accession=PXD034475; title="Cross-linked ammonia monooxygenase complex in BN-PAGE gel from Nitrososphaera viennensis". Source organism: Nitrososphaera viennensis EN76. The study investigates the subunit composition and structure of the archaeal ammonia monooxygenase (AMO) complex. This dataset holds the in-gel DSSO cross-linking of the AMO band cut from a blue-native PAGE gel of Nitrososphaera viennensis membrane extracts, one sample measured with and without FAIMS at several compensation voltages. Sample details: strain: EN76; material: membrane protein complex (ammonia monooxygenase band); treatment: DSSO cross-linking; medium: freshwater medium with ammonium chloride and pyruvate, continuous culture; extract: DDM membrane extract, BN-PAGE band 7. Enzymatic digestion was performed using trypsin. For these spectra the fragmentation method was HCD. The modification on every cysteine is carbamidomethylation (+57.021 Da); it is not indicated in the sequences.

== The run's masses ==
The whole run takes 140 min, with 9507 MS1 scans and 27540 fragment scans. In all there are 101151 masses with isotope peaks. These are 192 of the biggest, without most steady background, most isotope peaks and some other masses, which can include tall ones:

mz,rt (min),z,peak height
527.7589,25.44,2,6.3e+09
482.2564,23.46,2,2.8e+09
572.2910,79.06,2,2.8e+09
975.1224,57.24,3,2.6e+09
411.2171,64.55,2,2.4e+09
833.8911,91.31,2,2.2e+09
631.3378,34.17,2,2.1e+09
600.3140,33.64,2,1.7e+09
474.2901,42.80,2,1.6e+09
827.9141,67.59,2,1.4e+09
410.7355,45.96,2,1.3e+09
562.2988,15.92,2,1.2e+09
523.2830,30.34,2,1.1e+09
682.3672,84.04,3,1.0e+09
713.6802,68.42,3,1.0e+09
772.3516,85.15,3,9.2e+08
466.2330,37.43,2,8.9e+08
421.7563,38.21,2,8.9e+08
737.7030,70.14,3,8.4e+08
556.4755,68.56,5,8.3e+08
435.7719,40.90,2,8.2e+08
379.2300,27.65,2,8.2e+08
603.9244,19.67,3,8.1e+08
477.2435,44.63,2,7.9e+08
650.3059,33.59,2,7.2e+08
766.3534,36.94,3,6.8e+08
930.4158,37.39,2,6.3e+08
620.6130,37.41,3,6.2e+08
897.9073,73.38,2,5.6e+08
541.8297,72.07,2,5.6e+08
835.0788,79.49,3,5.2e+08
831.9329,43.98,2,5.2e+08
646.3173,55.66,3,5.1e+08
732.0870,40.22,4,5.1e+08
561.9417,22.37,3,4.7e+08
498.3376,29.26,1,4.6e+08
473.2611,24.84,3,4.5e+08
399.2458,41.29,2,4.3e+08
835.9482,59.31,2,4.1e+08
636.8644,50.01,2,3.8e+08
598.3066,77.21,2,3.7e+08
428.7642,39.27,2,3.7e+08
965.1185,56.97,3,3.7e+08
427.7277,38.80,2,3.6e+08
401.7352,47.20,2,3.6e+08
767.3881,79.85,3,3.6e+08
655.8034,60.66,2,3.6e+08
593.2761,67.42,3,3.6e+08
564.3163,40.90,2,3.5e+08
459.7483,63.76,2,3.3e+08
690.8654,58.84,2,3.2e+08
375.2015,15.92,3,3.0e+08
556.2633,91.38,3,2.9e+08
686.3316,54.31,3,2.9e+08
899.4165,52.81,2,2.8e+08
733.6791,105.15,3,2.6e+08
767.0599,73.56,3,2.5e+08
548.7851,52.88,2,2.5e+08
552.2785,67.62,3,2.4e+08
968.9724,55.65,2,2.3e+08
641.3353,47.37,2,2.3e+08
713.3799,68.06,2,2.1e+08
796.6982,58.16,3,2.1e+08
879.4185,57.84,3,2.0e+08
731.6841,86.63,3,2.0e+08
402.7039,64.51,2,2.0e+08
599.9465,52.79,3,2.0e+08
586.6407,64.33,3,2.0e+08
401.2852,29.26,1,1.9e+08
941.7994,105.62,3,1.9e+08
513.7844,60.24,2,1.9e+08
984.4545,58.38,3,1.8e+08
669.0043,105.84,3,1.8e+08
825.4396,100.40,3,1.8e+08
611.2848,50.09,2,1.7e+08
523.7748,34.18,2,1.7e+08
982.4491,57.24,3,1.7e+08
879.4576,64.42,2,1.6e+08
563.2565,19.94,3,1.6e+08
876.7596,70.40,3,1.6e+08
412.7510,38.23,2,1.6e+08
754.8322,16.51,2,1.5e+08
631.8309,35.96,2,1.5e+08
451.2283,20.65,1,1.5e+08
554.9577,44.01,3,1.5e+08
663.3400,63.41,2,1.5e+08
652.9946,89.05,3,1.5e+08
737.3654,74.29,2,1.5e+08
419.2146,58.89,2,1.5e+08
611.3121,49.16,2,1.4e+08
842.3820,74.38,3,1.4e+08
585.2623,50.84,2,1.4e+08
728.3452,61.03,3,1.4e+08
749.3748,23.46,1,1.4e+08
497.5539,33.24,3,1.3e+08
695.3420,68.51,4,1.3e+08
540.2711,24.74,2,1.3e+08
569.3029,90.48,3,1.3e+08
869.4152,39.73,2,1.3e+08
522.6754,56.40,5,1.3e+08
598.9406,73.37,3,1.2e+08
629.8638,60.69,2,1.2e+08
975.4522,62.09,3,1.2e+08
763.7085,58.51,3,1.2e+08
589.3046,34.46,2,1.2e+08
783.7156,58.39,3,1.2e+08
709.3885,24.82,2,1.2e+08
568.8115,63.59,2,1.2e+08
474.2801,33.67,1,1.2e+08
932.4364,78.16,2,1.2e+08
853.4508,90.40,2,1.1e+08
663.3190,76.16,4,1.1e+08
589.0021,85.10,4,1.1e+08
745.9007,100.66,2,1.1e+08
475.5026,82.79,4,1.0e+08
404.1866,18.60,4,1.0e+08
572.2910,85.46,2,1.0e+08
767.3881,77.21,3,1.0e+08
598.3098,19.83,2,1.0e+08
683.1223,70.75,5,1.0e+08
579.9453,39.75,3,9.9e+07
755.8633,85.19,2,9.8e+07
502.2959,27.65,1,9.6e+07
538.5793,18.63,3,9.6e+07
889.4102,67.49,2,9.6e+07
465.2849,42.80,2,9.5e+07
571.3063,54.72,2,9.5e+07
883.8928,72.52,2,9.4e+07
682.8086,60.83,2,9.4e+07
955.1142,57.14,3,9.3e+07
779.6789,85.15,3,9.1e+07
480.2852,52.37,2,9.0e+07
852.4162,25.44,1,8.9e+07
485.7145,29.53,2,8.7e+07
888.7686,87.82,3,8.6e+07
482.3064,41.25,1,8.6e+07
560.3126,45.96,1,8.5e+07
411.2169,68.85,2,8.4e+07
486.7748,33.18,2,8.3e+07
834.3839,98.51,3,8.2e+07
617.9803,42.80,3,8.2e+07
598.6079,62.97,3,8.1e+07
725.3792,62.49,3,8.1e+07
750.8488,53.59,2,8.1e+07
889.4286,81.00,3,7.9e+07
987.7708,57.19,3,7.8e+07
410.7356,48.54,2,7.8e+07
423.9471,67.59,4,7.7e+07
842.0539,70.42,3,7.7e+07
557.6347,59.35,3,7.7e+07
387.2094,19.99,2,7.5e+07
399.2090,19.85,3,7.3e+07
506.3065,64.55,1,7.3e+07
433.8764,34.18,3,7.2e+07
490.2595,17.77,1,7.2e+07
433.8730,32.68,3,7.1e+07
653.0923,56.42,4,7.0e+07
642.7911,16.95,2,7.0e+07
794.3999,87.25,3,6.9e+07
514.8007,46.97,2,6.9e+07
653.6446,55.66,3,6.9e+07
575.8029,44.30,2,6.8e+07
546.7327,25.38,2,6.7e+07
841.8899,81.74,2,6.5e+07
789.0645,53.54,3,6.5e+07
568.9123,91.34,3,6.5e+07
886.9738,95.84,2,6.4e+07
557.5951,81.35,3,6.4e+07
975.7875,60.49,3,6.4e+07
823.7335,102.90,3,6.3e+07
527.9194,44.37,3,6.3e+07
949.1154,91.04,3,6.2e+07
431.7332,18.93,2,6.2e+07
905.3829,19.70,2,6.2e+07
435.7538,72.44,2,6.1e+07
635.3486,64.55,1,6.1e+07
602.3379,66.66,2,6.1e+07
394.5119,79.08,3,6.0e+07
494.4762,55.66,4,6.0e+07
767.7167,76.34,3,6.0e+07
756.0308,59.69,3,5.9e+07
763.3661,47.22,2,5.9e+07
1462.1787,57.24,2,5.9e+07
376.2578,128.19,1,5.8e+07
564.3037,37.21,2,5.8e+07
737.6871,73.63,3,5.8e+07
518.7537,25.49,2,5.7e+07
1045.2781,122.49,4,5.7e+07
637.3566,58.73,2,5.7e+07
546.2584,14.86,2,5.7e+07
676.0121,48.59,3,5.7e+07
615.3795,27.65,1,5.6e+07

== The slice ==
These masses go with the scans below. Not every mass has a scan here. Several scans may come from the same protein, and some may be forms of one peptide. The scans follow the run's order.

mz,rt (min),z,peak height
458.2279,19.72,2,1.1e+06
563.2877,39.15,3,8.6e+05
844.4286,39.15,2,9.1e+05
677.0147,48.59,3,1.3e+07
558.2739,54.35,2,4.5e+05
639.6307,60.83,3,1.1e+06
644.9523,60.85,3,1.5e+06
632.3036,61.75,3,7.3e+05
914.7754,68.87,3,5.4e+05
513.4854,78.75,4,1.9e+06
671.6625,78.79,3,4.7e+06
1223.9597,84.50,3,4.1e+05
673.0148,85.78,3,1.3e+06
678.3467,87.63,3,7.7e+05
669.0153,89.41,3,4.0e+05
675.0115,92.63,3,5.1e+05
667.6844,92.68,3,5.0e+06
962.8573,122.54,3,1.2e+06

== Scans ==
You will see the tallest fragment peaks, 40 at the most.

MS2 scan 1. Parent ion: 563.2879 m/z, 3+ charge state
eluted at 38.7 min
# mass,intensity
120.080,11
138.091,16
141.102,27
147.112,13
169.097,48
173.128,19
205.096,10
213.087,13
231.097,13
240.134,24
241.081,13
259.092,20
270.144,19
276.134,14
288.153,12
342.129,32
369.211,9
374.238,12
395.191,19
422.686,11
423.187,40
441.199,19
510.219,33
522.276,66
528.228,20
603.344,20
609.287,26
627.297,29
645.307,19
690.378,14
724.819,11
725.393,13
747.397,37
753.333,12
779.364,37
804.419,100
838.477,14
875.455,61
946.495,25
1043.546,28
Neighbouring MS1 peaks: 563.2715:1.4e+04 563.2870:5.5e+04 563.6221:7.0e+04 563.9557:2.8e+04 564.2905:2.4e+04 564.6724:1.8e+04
Sequence: EETVSVPAAGGSTQQVK
Confidence: confident, 99%
Identified fragments: 141.102 -> int. PA-CO, 147.112 -> y1, 169.097 -> int. PA, 231.097 -> a2, 240.134 -> int. PAA, 241.081 -> b2-H2O, 259.092 -> b2, 270.144 -> int. TVS-H2O, 288.153 -> int. TVS, 342.129 -> b3-H2O, 374.238 -> y3, 441.199 -> b4-H2O, 522.276 -> y11++, 528.228 -> b5-H2O, 603.344 -> y5, 627.297 -> b6-H2O, 645.307 -> b6, 690.378 -> y6, 747.397 -> y7, 804.419 -> y8, 875.455 -> y9, 946.495 -> y10, 1043.546 -> y11

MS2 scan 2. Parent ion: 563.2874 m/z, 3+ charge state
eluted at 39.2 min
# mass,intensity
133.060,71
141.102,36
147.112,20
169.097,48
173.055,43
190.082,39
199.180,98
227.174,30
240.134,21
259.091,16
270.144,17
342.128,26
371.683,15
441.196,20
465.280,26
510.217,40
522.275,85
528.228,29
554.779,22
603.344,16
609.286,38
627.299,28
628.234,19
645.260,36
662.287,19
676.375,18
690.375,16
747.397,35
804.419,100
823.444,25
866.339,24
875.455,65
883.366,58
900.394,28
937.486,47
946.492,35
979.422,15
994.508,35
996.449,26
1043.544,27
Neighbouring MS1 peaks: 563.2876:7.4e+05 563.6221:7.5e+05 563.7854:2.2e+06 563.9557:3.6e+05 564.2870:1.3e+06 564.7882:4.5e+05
Same precursor as scan 1. Recurring here: that scan's y5, y6, y7, y8, y9, y10, y11 and y11++.
Sequence: EETVSVPAAGGSTQQVK
Confidence: confident, 99%
Identified fragments: 147.112 -> y1, 240.134 -> int. PAA, 259.091 -> b2, 342.128 -> b3-H2O, 441.196 -> b4-H2O, 522.275 -> y11++, 528.228 -> b5-H2O, 603.344 -> y5, 627.299 -> b6-H2O, 690.375 -> y6, 747.397 -> y7, 804.419 -> y8, 875.455 -> y9, 946.492 -> y10, 1043.544 -> y11

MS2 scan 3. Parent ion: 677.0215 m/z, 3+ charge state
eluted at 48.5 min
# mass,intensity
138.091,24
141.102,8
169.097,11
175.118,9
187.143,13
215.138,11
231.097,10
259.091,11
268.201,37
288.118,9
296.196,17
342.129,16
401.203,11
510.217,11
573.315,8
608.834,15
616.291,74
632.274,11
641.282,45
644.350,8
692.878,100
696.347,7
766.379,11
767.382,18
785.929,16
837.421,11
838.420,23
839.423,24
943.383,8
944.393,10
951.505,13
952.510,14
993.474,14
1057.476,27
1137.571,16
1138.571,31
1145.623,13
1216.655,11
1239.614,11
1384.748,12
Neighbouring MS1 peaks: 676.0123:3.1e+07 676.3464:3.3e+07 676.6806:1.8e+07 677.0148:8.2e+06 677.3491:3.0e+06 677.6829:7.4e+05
Sequence: unassigned

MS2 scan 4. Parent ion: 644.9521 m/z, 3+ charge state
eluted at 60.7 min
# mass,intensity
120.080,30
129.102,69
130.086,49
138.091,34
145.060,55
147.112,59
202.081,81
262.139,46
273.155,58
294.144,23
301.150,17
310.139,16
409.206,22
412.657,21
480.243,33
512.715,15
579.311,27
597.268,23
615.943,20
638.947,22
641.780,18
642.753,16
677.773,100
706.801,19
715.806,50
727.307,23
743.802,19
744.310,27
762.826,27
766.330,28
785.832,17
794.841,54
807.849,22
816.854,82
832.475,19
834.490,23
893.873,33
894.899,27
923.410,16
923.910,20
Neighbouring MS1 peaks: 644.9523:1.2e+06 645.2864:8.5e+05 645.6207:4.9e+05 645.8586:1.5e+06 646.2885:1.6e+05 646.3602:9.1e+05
Sequence: SGGVTTPEGISSQDVAFDK with a calcium ion in place of two protons (+37.947 Da) (unlocalised)
Confidence: fairly confident, 90%
Identified fragments: 120.080 -> Imm-F, 129.102 -> y1-H2O, 130.086 -> y1-NH3, 145.060 -> b2, 147.112 -> y1, 202.081 -> b3, 262.139 -> y2, 273.155 -> a4, 301.150 -> b4, 409.206 -> y3, 480.243 -> y4, 579.311 -> y5, 615.943 -> y18+++, 638.947 -> precursor-H2O+++, 706.801 -> y13-H2O++, 715.806 -> y13++, 766.330 -> y14++, 807.849 -> y15-H2O++, 816.854 -> y15++, 894.899 -> y17++, 923.410 -> y18++, 923.910 -> y18++ iso1

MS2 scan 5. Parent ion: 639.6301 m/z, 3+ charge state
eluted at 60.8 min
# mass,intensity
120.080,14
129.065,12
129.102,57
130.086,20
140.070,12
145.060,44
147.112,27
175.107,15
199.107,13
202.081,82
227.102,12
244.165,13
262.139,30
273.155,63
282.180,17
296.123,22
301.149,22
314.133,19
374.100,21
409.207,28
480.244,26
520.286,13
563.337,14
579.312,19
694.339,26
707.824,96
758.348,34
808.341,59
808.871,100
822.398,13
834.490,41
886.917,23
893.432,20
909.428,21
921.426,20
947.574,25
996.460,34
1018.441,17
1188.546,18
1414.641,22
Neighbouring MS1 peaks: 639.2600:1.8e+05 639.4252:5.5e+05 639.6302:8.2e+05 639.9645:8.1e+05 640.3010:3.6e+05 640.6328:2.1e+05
Compared with scan 4, the neutral mass is about 15.97 Da lighter. Shared peaks include that scan's b2, b3, b4, y1, y2, y3, y4 and y5. Moved by the same mass, divided by the ion's charge: that scan's y13++ to 707.824, y14++ to 758.348, y15++ to 808.871, y17++ to 886.917.
Sequence: SGGVTTPEGISSQDVAFDK and a sodium ion in place of a proton (+21.982 Da), position not fixed by the fragments
Confidence: fairly confident, 90%
Identified fragments: 120.080 -> Imm-F, 129.102 -> y1-H2O, 130.086 -> y1-NH3, 145.060 -> b2, 147.112 -> y1, 199.107 -> int. TP, 202.081 -> b3, 262.139 -> y2, 273.155 -> a4, 301.149 -> b4, 409.207 -> y3, 480.244 -> y4, 579.312 -> y5, 694.339 -> y6, 707.824 -> y13++, 758.348 -> y14++, 808.341 -> b9, 808.871 -> y15++, 822.398 -> y7, 886.917 -> y17++, 893.432 -> a10, 909.428 -> y8, 921.426 -> b10, 996.460 -> y9, 1414.641 -> y13

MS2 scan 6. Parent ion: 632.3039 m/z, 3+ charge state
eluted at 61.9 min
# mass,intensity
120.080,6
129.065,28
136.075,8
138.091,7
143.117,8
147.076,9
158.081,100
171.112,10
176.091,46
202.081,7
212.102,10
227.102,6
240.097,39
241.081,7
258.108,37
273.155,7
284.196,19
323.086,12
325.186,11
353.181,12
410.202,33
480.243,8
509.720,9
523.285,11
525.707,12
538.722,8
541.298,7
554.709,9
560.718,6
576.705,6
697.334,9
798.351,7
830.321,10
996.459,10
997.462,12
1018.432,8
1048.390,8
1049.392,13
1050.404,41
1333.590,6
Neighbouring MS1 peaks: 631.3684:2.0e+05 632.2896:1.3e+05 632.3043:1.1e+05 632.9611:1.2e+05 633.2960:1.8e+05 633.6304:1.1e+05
Compared with scan 5, this peptide measures about 21.98 Da lighter. The peaks in common include scan 5's b3, y4 and y9.
Sequence: SGGVTTPEGISSQDVAFDK
Confidence: tentative, 60%
Identified fragments: 120.080 -> Imm-F, 202.081 -> b3, 480.243 -> y4, 996.459 -> y9, 997.462 -> y9 iso1

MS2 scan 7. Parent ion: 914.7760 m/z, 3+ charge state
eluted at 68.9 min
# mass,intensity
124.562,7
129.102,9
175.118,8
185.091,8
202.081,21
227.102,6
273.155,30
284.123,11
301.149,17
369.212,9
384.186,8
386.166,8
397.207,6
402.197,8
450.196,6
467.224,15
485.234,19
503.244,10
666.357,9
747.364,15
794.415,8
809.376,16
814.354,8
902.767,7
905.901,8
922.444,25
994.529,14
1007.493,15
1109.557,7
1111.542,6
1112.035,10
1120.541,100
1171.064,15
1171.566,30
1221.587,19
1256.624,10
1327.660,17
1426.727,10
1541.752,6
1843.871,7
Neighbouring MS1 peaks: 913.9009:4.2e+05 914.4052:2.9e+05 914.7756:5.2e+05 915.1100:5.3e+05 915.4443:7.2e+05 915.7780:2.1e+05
Sequence: no confident match

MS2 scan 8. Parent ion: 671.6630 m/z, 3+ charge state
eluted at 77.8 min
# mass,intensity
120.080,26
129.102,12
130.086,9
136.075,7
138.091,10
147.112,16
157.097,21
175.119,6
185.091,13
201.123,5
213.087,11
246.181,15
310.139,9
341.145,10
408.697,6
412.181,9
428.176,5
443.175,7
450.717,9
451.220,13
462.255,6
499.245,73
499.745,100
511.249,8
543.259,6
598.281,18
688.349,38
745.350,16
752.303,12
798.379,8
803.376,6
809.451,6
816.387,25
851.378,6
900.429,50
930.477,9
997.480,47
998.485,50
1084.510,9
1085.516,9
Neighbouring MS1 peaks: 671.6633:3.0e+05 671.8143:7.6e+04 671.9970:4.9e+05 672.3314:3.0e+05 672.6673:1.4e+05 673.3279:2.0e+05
Sequence: SPDQAVFALSPPDPESEVK
Confidence: confident, 99%
Identified fragments: 120.080 -> Imm-F, 129.102 -> y1-H2O, 130.086 -> y1-NH3, 147.112 -> y1, 157.097 -> a2, 185.091 -> b2, 201.123 -> int. LS, 213.087 -> int. PD, 246.181 -> y2, 310.139 -> int. PPD, 341.145 -> int. PDQ, 412.181 -> int. PDQA, 428.176 -> b4, 443.175 -> int. PESE, 450.717 -> y8++, 462.255 -> y4, 499.245 -> y9++, 511.249 -> int. PDQAV, 598.281 -> b6, 688.349 -> y6, 745.350 -> b7, 798.379 -> b8-H2O, 803.376 -> y7, 816.387 -> b8, 900.429 -> y8, 997.480 -> y9, 998.485 -> b10-H2O, 1084.510 -> y10, 1085.516 -> y10 iso1

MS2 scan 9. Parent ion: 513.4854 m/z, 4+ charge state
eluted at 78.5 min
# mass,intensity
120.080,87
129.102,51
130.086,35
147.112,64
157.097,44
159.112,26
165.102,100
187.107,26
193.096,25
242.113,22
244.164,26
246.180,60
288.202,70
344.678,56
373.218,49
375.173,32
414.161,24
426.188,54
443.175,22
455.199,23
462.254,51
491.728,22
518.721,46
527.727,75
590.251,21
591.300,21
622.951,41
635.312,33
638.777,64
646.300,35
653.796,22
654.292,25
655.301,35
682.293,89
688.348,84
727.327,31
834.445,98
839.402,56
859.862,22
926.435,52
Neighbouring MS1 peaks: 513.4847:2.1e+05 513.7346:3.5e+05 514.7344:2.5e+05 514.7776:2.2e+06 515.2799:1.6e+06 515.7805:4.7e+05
Sequence: SPDQAVFALSPPDPESEVK with a calcium ion in place of two protons (+37.947 Da) (unlocalised)
Confidence: tentative, 40%
Identified fragments: 120.080 -> Imm-F, 129.102 -> y1-H2O, 130.086 -> y1-NH3, 147.112 -> y1, 157.097 -> a2, 246.180 -> y2, 344.678 -> y6++, 443.175 -> int. PESE, 462.254 -> y4, 491.728 -> y18++++, 591.300 -> y5, 653.796 -> y12++, 654.292 -> y12++ iso1, 688.348 -> y6, 727.327 -> y13++

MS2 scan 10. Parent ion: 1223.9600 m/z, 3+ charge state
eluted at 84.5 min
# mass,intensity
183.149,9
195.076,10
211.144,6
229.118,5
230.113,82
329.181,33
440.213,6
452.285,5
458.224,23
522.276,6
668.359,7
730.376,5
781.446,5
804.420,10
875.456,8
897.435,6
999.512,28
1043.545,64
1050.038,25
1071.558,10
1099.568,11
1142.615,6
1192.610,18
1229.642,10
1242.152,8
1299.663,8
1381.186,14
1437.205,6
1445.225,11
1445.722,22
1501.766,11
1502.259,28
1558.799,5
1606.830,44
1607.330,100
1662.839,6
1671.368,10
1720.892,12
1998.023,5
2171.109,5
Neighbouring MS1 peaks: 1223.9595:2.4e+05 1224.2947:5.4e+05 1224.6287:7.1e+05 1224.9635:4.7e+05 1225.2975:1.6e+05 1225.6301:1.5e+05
Relative to scan 1, the neutral mass is about 1982.02 Da heavier. The peaks in common include scan 1's y8, y9, y11 and y11++.
Sequence: TQVEPILQYDVWVTPGREETVSVPAAGGSTQQVK
Confidence: confident, 99%
Identified fragments: 183.149 -> int. PI-CO, 211.144 -> int. PI, 229.118 -> int. VE, 230.113 -> b2, 329.181 -> b3, 440.213 -> b4-H2O, 452.285 -> int. PILQ, 458.224 -> b4, 522.276 -> y11++, 668.359 -> b6, 730.376 -> y7-NH3, 781.446 -> b7, 804.420 -> y8, 875.456 -> y9, 999.512 -> y20++, 1043.545 -> y11, 1050.038 -> y21++, 1099.568 -> y22++, 1142.615 -> y12, 1192.610 -> y23++, 1229.642 -> y13, 1242.152 -> y24++, 1299.663 -> y25++, 1381.186 -> y26++, 1445.225 -> y27++, 1445.722 -> y27++ iso1, 1501.766 -> y28++, 1502.259 -> y28++ iso1, 1558.799 -> y16, 1606.830 -> y30++, 1607.330 -> y30++ iso1, 1662.839 -> y31-NH3++, 1720.892 -> y32++, 1998.023 -> y20

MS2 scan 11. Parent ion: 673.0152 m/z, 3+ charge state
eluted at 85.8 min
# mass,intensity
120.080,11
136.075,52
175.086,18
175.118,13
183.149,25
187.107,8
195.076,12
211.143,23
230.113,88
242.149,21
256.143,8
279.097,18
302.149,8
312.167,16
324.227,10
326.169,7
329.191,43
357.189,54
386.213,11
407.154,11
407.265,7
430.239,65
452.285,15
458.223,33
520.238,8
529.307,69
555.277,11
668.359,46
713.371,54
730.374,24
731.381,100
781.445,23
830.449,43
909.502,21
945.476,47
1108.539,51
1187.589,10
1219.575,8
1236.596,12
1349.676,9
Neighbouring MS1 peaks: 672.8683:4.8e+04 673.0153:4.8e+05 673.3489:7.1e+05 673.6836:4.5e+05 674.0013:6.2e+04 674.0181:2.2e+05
Against scan 10, the neutral mass is about 1652.83 Da lighter. Shared peaks include scan 10's b2, b4, b6 and b7.
Sequence: TQVEPILQYDVW(+15.99)VTPGR
Confidence: fairly confident, 90%
Identified fragments: 136.075 -> Imm-Y, 175.118 -> y1, 183.149 -> int. PI-CO, 211.143 -> int. PI, 230.113 -> b2, 242.149 -> int. LQ, 279.097 -> int. YD, 302.149 -> int. VW(+15.99), 312.167 -> y3-NH3, 324.227 -> int. PIL, 326.169 -> int. VEP, 329.191 -> y3, 357.189 -> y6-H2O++, 407.154 -> int. QYD, 430.239 -> y4, 452.285 -> int. PILQ, 458.223 -> b4, 520.238 -> int. LQYD, 529.307 -> y5, 555.277 -> b5, 668.359 -> b6, 713.371 -> y6-H2O, 730.374 -> int. PILQYD, 731.381 -> y6, 781.445 -> b7, 830.449 -> y7, 909.502 -> b8, 945.476 -> y8, 1108.539 -> y9, 1187.589 -> b10, 1219.575 -> y10-NH3, 1236.596 -> y10, 1349.676 -> y11

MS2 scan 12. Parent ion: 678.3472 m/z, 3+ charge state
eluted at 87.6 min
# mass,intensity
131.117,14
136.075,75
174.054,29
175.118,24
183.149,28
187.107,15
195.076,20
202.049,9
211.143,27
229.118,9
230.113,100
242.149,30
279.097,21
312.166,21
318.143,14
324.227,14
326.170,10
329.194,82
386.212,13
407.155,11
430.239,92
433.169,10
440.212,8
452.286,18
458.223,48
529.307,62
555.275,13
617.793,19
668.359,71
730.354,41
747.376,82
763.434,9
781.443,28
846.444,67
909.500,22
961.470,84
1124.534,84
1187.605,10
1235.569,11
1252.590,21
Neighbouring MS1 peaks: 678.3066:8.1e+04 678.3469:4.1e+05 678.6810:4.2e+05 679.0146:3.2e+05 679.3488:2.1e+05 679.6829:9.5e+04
Relative to scan 11, the neutral mass is about 16.00 Da heavier. Shared peaks include that scan's b5, b6, b7, b8, y1, y3, y4 and y5. Moved by the same mass: scan 11's y6 to 747.376, y7 to 846.444, y8 to 961.470, y9 to 1124.534, y10 to 1252.590.
Sequence: TQVEPILQYDVW(+31.99)VTPGR
Confidence: fairly confident, 90%
Identified fragments: 136.075 -> Imm-Y, 175.118 -> y1, 183.149 -> int. PI-CO, 211.143 -> int. PI, 229.118 -> int. VE, 230.113 -> b2, 242.149 -> int. LQ, 279.097 -> int. YD, 312.166 -> y3-NH3, 318.143 -> int. VW(+31.99), 324.227 -> int. PIL, 326.170 -> int. VEP, 329.194 -> y3, 407.155 -> int. QYD, 430.239 -> y4, 433.169 -> int. DVW(+31.99), 440.212 -> b4-H2O, 452.286 -> int. PILQ, 458.223 -> b4, 529.307 -> y5, 555.275 -> b5, 617.793 -> y10-H2O++, 668.359 -> b6, 730.354 -> y6-NH3, 747.376 -> y6, 763.434 -> b7-H2O, 781.443 -> b7, 846.444 -> y7, 909.500 -> b8, 961.470 -> y8, 1124.534 -> y9, 1235.569 -> y10-NH3, 1252.590 -> y10

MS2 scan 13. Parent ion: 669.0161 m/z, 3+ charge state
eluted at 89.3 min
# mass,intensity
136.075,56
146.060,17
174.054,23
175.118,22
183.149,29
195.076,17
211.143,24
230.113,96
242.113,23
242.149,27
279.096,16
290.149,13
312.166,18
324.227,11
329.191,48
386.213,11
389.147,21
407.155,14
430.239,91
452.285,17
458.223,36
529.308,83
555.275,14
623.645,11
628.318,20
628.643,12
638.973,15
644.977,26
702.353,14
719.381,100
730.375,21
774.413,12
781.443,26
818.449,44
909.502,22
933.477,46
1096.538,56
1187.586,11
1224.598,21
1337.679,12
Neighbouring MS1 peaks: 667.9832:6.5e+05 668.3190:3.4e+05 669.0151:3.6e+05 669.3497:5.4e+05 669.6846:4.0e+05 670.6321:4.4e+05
Against scan 11, the neutral mass is about 12.00 Da lighter. Shared peaks include scan 11's b5, b7, b8, b10, y1, y3, y4 and y5. Moved by the same mass: scan 11's y6 to 719.381, y7 to 818.449, y8 to 933.477, y9 to 1096.538, y10 to 1224.598.
Sequence: TQVEPILQYDVW(+3.99)VTPGR
Confidence: fairly confident, 90%
Identified fragments: 136.075 -> Imm-Y, 175.118 -> y1, 183.149 -> int. PI-CO, 211.143 -> int. PI, 230.113 -> b2, 242.149 -> int. LQ, 279.096 -> int. YD, 290.149 -> int. VW(+3.99), 312.166 -> y3-NH3, 324.227 -> int. PIL, 329.191 -> y3, 407.155 -> int. QYD, 430.239 -> y4, 452.285 -> int. PILQ, 458.223 -> b4, 529.308 -> y5, 555.275 -> b5, 702.353 -> y6-NH3, 719.381 -> y6, 730.375 -> int. PILQYD, 774.413 -> y13++, 781.443 -> b7, 818.449 -> y7, 909.502 -> b8, 933.477 -> y8, 1096.538 -> y9, 1187.586 -> b10, 1224.598 -> y10, 1337.679 -> y11

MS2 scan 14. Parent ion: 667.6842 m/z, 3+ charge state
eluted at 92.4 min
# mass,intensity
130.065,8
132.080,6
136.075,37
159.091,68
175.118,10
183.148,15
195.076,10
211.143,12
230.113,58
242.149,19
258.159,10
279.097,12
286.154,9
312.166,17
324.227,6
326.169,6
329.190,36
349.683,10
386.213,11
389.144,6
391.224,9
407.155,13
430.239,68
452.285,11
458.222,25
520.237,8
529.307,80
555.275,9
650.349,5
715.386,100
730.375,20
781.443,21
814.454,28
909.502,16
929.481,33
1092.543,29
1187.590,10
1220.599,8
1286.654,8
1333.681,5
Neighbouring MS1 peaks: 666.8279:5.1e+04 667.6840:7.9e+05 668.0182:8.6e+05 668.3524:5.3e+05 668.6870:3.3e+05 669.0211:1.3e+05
Relative to scan 13, this peptide measures about 4.00 Da lighter. The peaks in common include that scan's b5, b7, b8, b10, y1, y3, y4 and y5. Moved by the same mass: scan 13's y6 to 715.386, y7 to 814.454, y8 to 929.481, y9 to 1092.543, y10 to 1220.599.
Sequence: TQVEPILQYDVWVTPGR
Confidence: confident, 99%
Identified fragments: 136.075 -> Imm-Y, 159.091 -> Imm-W, 175.118 -> y1, 183.148 -> int. PI-CO, 211.143 -> int. PI, 230.113 -> b2, 242.149 -> int. LQ, 258.159 -> int. VW-CO, 279.097 -> int. YD, 286.154 -> int. VW, 312.166 -> y3-NH3, 324.227 -> int. PIL, 326.169 -> int. VEP, 329.190 -> y3, 349.683 -> y6-NH3++, 407.155 -> int. QYD, 430.239 -> y4, 452.285 -> int. PILQ, 458.222 -> b4, 520.237 -> int. LQYD, 529.307 -> y5, 555.275 -> b5, 650.349 -> b6-H2O, 715.386 -> y6, 730.375 -> int. PILQYD, 781.443 -> b7, 814.454 -> y7, 909.502 -> b8, 929.481 -> y8, 1092.543 -> y9, 1187.590 -> b10, 1220.599 -> y10, 1286.654 -> b11, 1333.681 -> y11

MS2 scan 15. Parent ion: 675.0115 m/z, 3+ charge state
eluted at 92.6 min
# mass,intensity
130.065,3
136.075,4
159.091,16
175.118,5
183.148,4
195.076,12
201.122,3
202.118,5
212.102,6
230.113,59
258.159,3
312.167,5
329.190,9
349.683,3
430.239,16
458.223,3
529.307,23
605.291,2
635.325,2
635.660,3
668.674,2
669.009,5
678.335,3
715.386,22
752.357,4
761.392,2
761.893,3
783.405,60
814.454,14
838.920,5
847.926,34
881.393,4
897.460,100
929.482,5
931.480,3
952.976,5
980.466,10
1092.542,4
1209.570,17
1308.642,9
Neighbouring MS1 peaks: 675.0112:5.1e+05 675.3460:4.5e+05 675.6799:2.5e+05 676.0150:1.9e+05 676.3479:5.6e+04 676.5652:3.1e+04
Sequence: unidentified

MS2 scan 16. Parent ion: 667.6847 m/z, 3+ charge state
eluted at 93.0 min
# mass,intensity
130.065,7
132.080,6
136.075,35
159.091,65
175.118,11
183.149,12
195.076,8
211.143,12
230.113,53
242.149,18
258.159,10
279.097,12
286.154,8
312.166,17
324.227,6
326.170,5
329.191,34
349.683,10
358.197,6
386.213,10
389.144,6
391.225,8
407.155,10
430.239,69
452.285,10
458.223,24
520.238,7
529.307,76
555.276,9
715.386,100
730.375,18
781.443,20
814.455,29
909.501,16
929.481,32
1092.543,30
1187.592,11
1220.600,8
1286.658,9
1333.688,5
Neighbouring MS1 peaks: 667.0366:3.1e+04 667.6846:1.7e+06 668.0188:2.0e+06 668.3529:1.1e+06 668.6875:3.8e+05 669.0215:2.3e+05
The same precursor as scan 14. The peaks in common include scan 14's y4, y5, y6, y7, y8, y9, y10 and y11.
Sequence: TQVEPILQYDVWVTPGR
Confidence: confident, 99%
Identified fragments: 136.075 -> Imm-Y, 159.091 -> Imm-W, 175.118 -> y1, 183.149 -> int. PI-CO, 211.143 -> int. PI, 230.113 -> b2, 242.149 -> int. LQ, 258.159 -> int. VW-CO, 279.097 -> int. YD, 286.154 -> int. VW, 312.166 -> y3-NH3, 324.227 -> int. PIL, 326.170 -> int. VEP, 329.191 -> y3, 349.683 -> y6-NH3++, 358.197 -> y6++, 407.155 -> int. QYD, 430.239 -> y4, 452.285 -> int. PILQ, 458.223 -> b4, 520.238 -> int. LQYD, 529.307 -> y5, 555.276 -> b5, 715.386 -> y6, 730.375 -> int. PILQYD, 781.443 -> b7, 814.455 -> y7, 909.501 -> b8, 929.481 -> y8, 1092.543 -> y9, 1187.592 -> b10, 1220.600 -> y10, 1286.658 -> b11, 1333.688 -> y11

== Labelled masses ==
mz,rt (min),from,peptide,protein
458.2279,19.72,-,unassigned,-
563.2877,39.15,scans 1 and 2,EETVSVPAAGGSTQQVK,Uncharacterized protein (A0A060HKP0)
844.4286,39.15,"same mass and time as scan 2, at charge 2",EETVSVPAAGGSTQQVK,Uncharacterized protein (A0A060HKP0)
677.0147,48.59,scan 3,unassigned,-
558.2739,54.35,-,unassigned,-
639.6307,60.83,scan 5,SGGVTTPEGISSQDVAFDK with a sodium ion in place of a proton (+21.982 Da); the site is not settled,Uncharacterized protein (A0A060HKP0)
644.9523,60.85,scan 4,SGGVTTPEGISSQDVAFDK with a calcium ion in place of two protons (+37.947 Da) (unlocalised),Uncharacterized protein (A0A060HKP0)
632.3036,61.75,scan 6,SGGVTTPEGISSQDVAFDK (uncertain),"Uncharacterized protein (A0A060HKP0), if the peptide is right"
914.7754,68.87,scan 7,unassigned,-
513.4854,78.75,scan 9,SPDQAVFALSPPDPESEVK with a calcium ion in place of two protons (+37.947 Da) (unlocalised) (only a guess),"Uncharacterized protein (A0A060HKP0), if the peptide is right"
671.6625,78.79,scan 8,SPDQAVFALSPPDPESEVK,Uncharacterized protein (A0A060HKP0)
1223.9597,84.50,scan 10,TQVEPILQYDVWVTPGREETVSVPAAGGSTQQVK,Uncharacterized protein (A0A060HKP0)
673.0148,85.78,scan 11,TQVEPILQYDVW(+15.99)VTPGR,Uncharacterized protein (A0A060HKP0)
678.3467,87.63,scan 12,TQVEPILQYDVW(+31.99)VTPGR,Uncharacterized protein (A0A060HKP0)
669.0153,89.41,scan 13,TQVEPILQYDVW(+3.99)VTPGR,Uncharacterized protein (A0A060HKP0)
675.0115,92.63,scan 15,unassigned,-
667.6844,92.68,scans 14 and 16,TQVEPILQYDVWVTPGR,Uncharacterized protein (A0A060HKP0)
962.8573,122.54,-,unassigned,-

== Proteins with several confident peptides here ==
- Scans 1, 2, 4, 5, 8, 10, 11, 12, 13, 14 and 16: 5 peptides of Uncharacterized protein (NVIE_028080, A0A060HKP0). These scans cover residues 176-209, 311-329 and 390-408 of its 463 residues. Scans 6 and 9 may belong here too.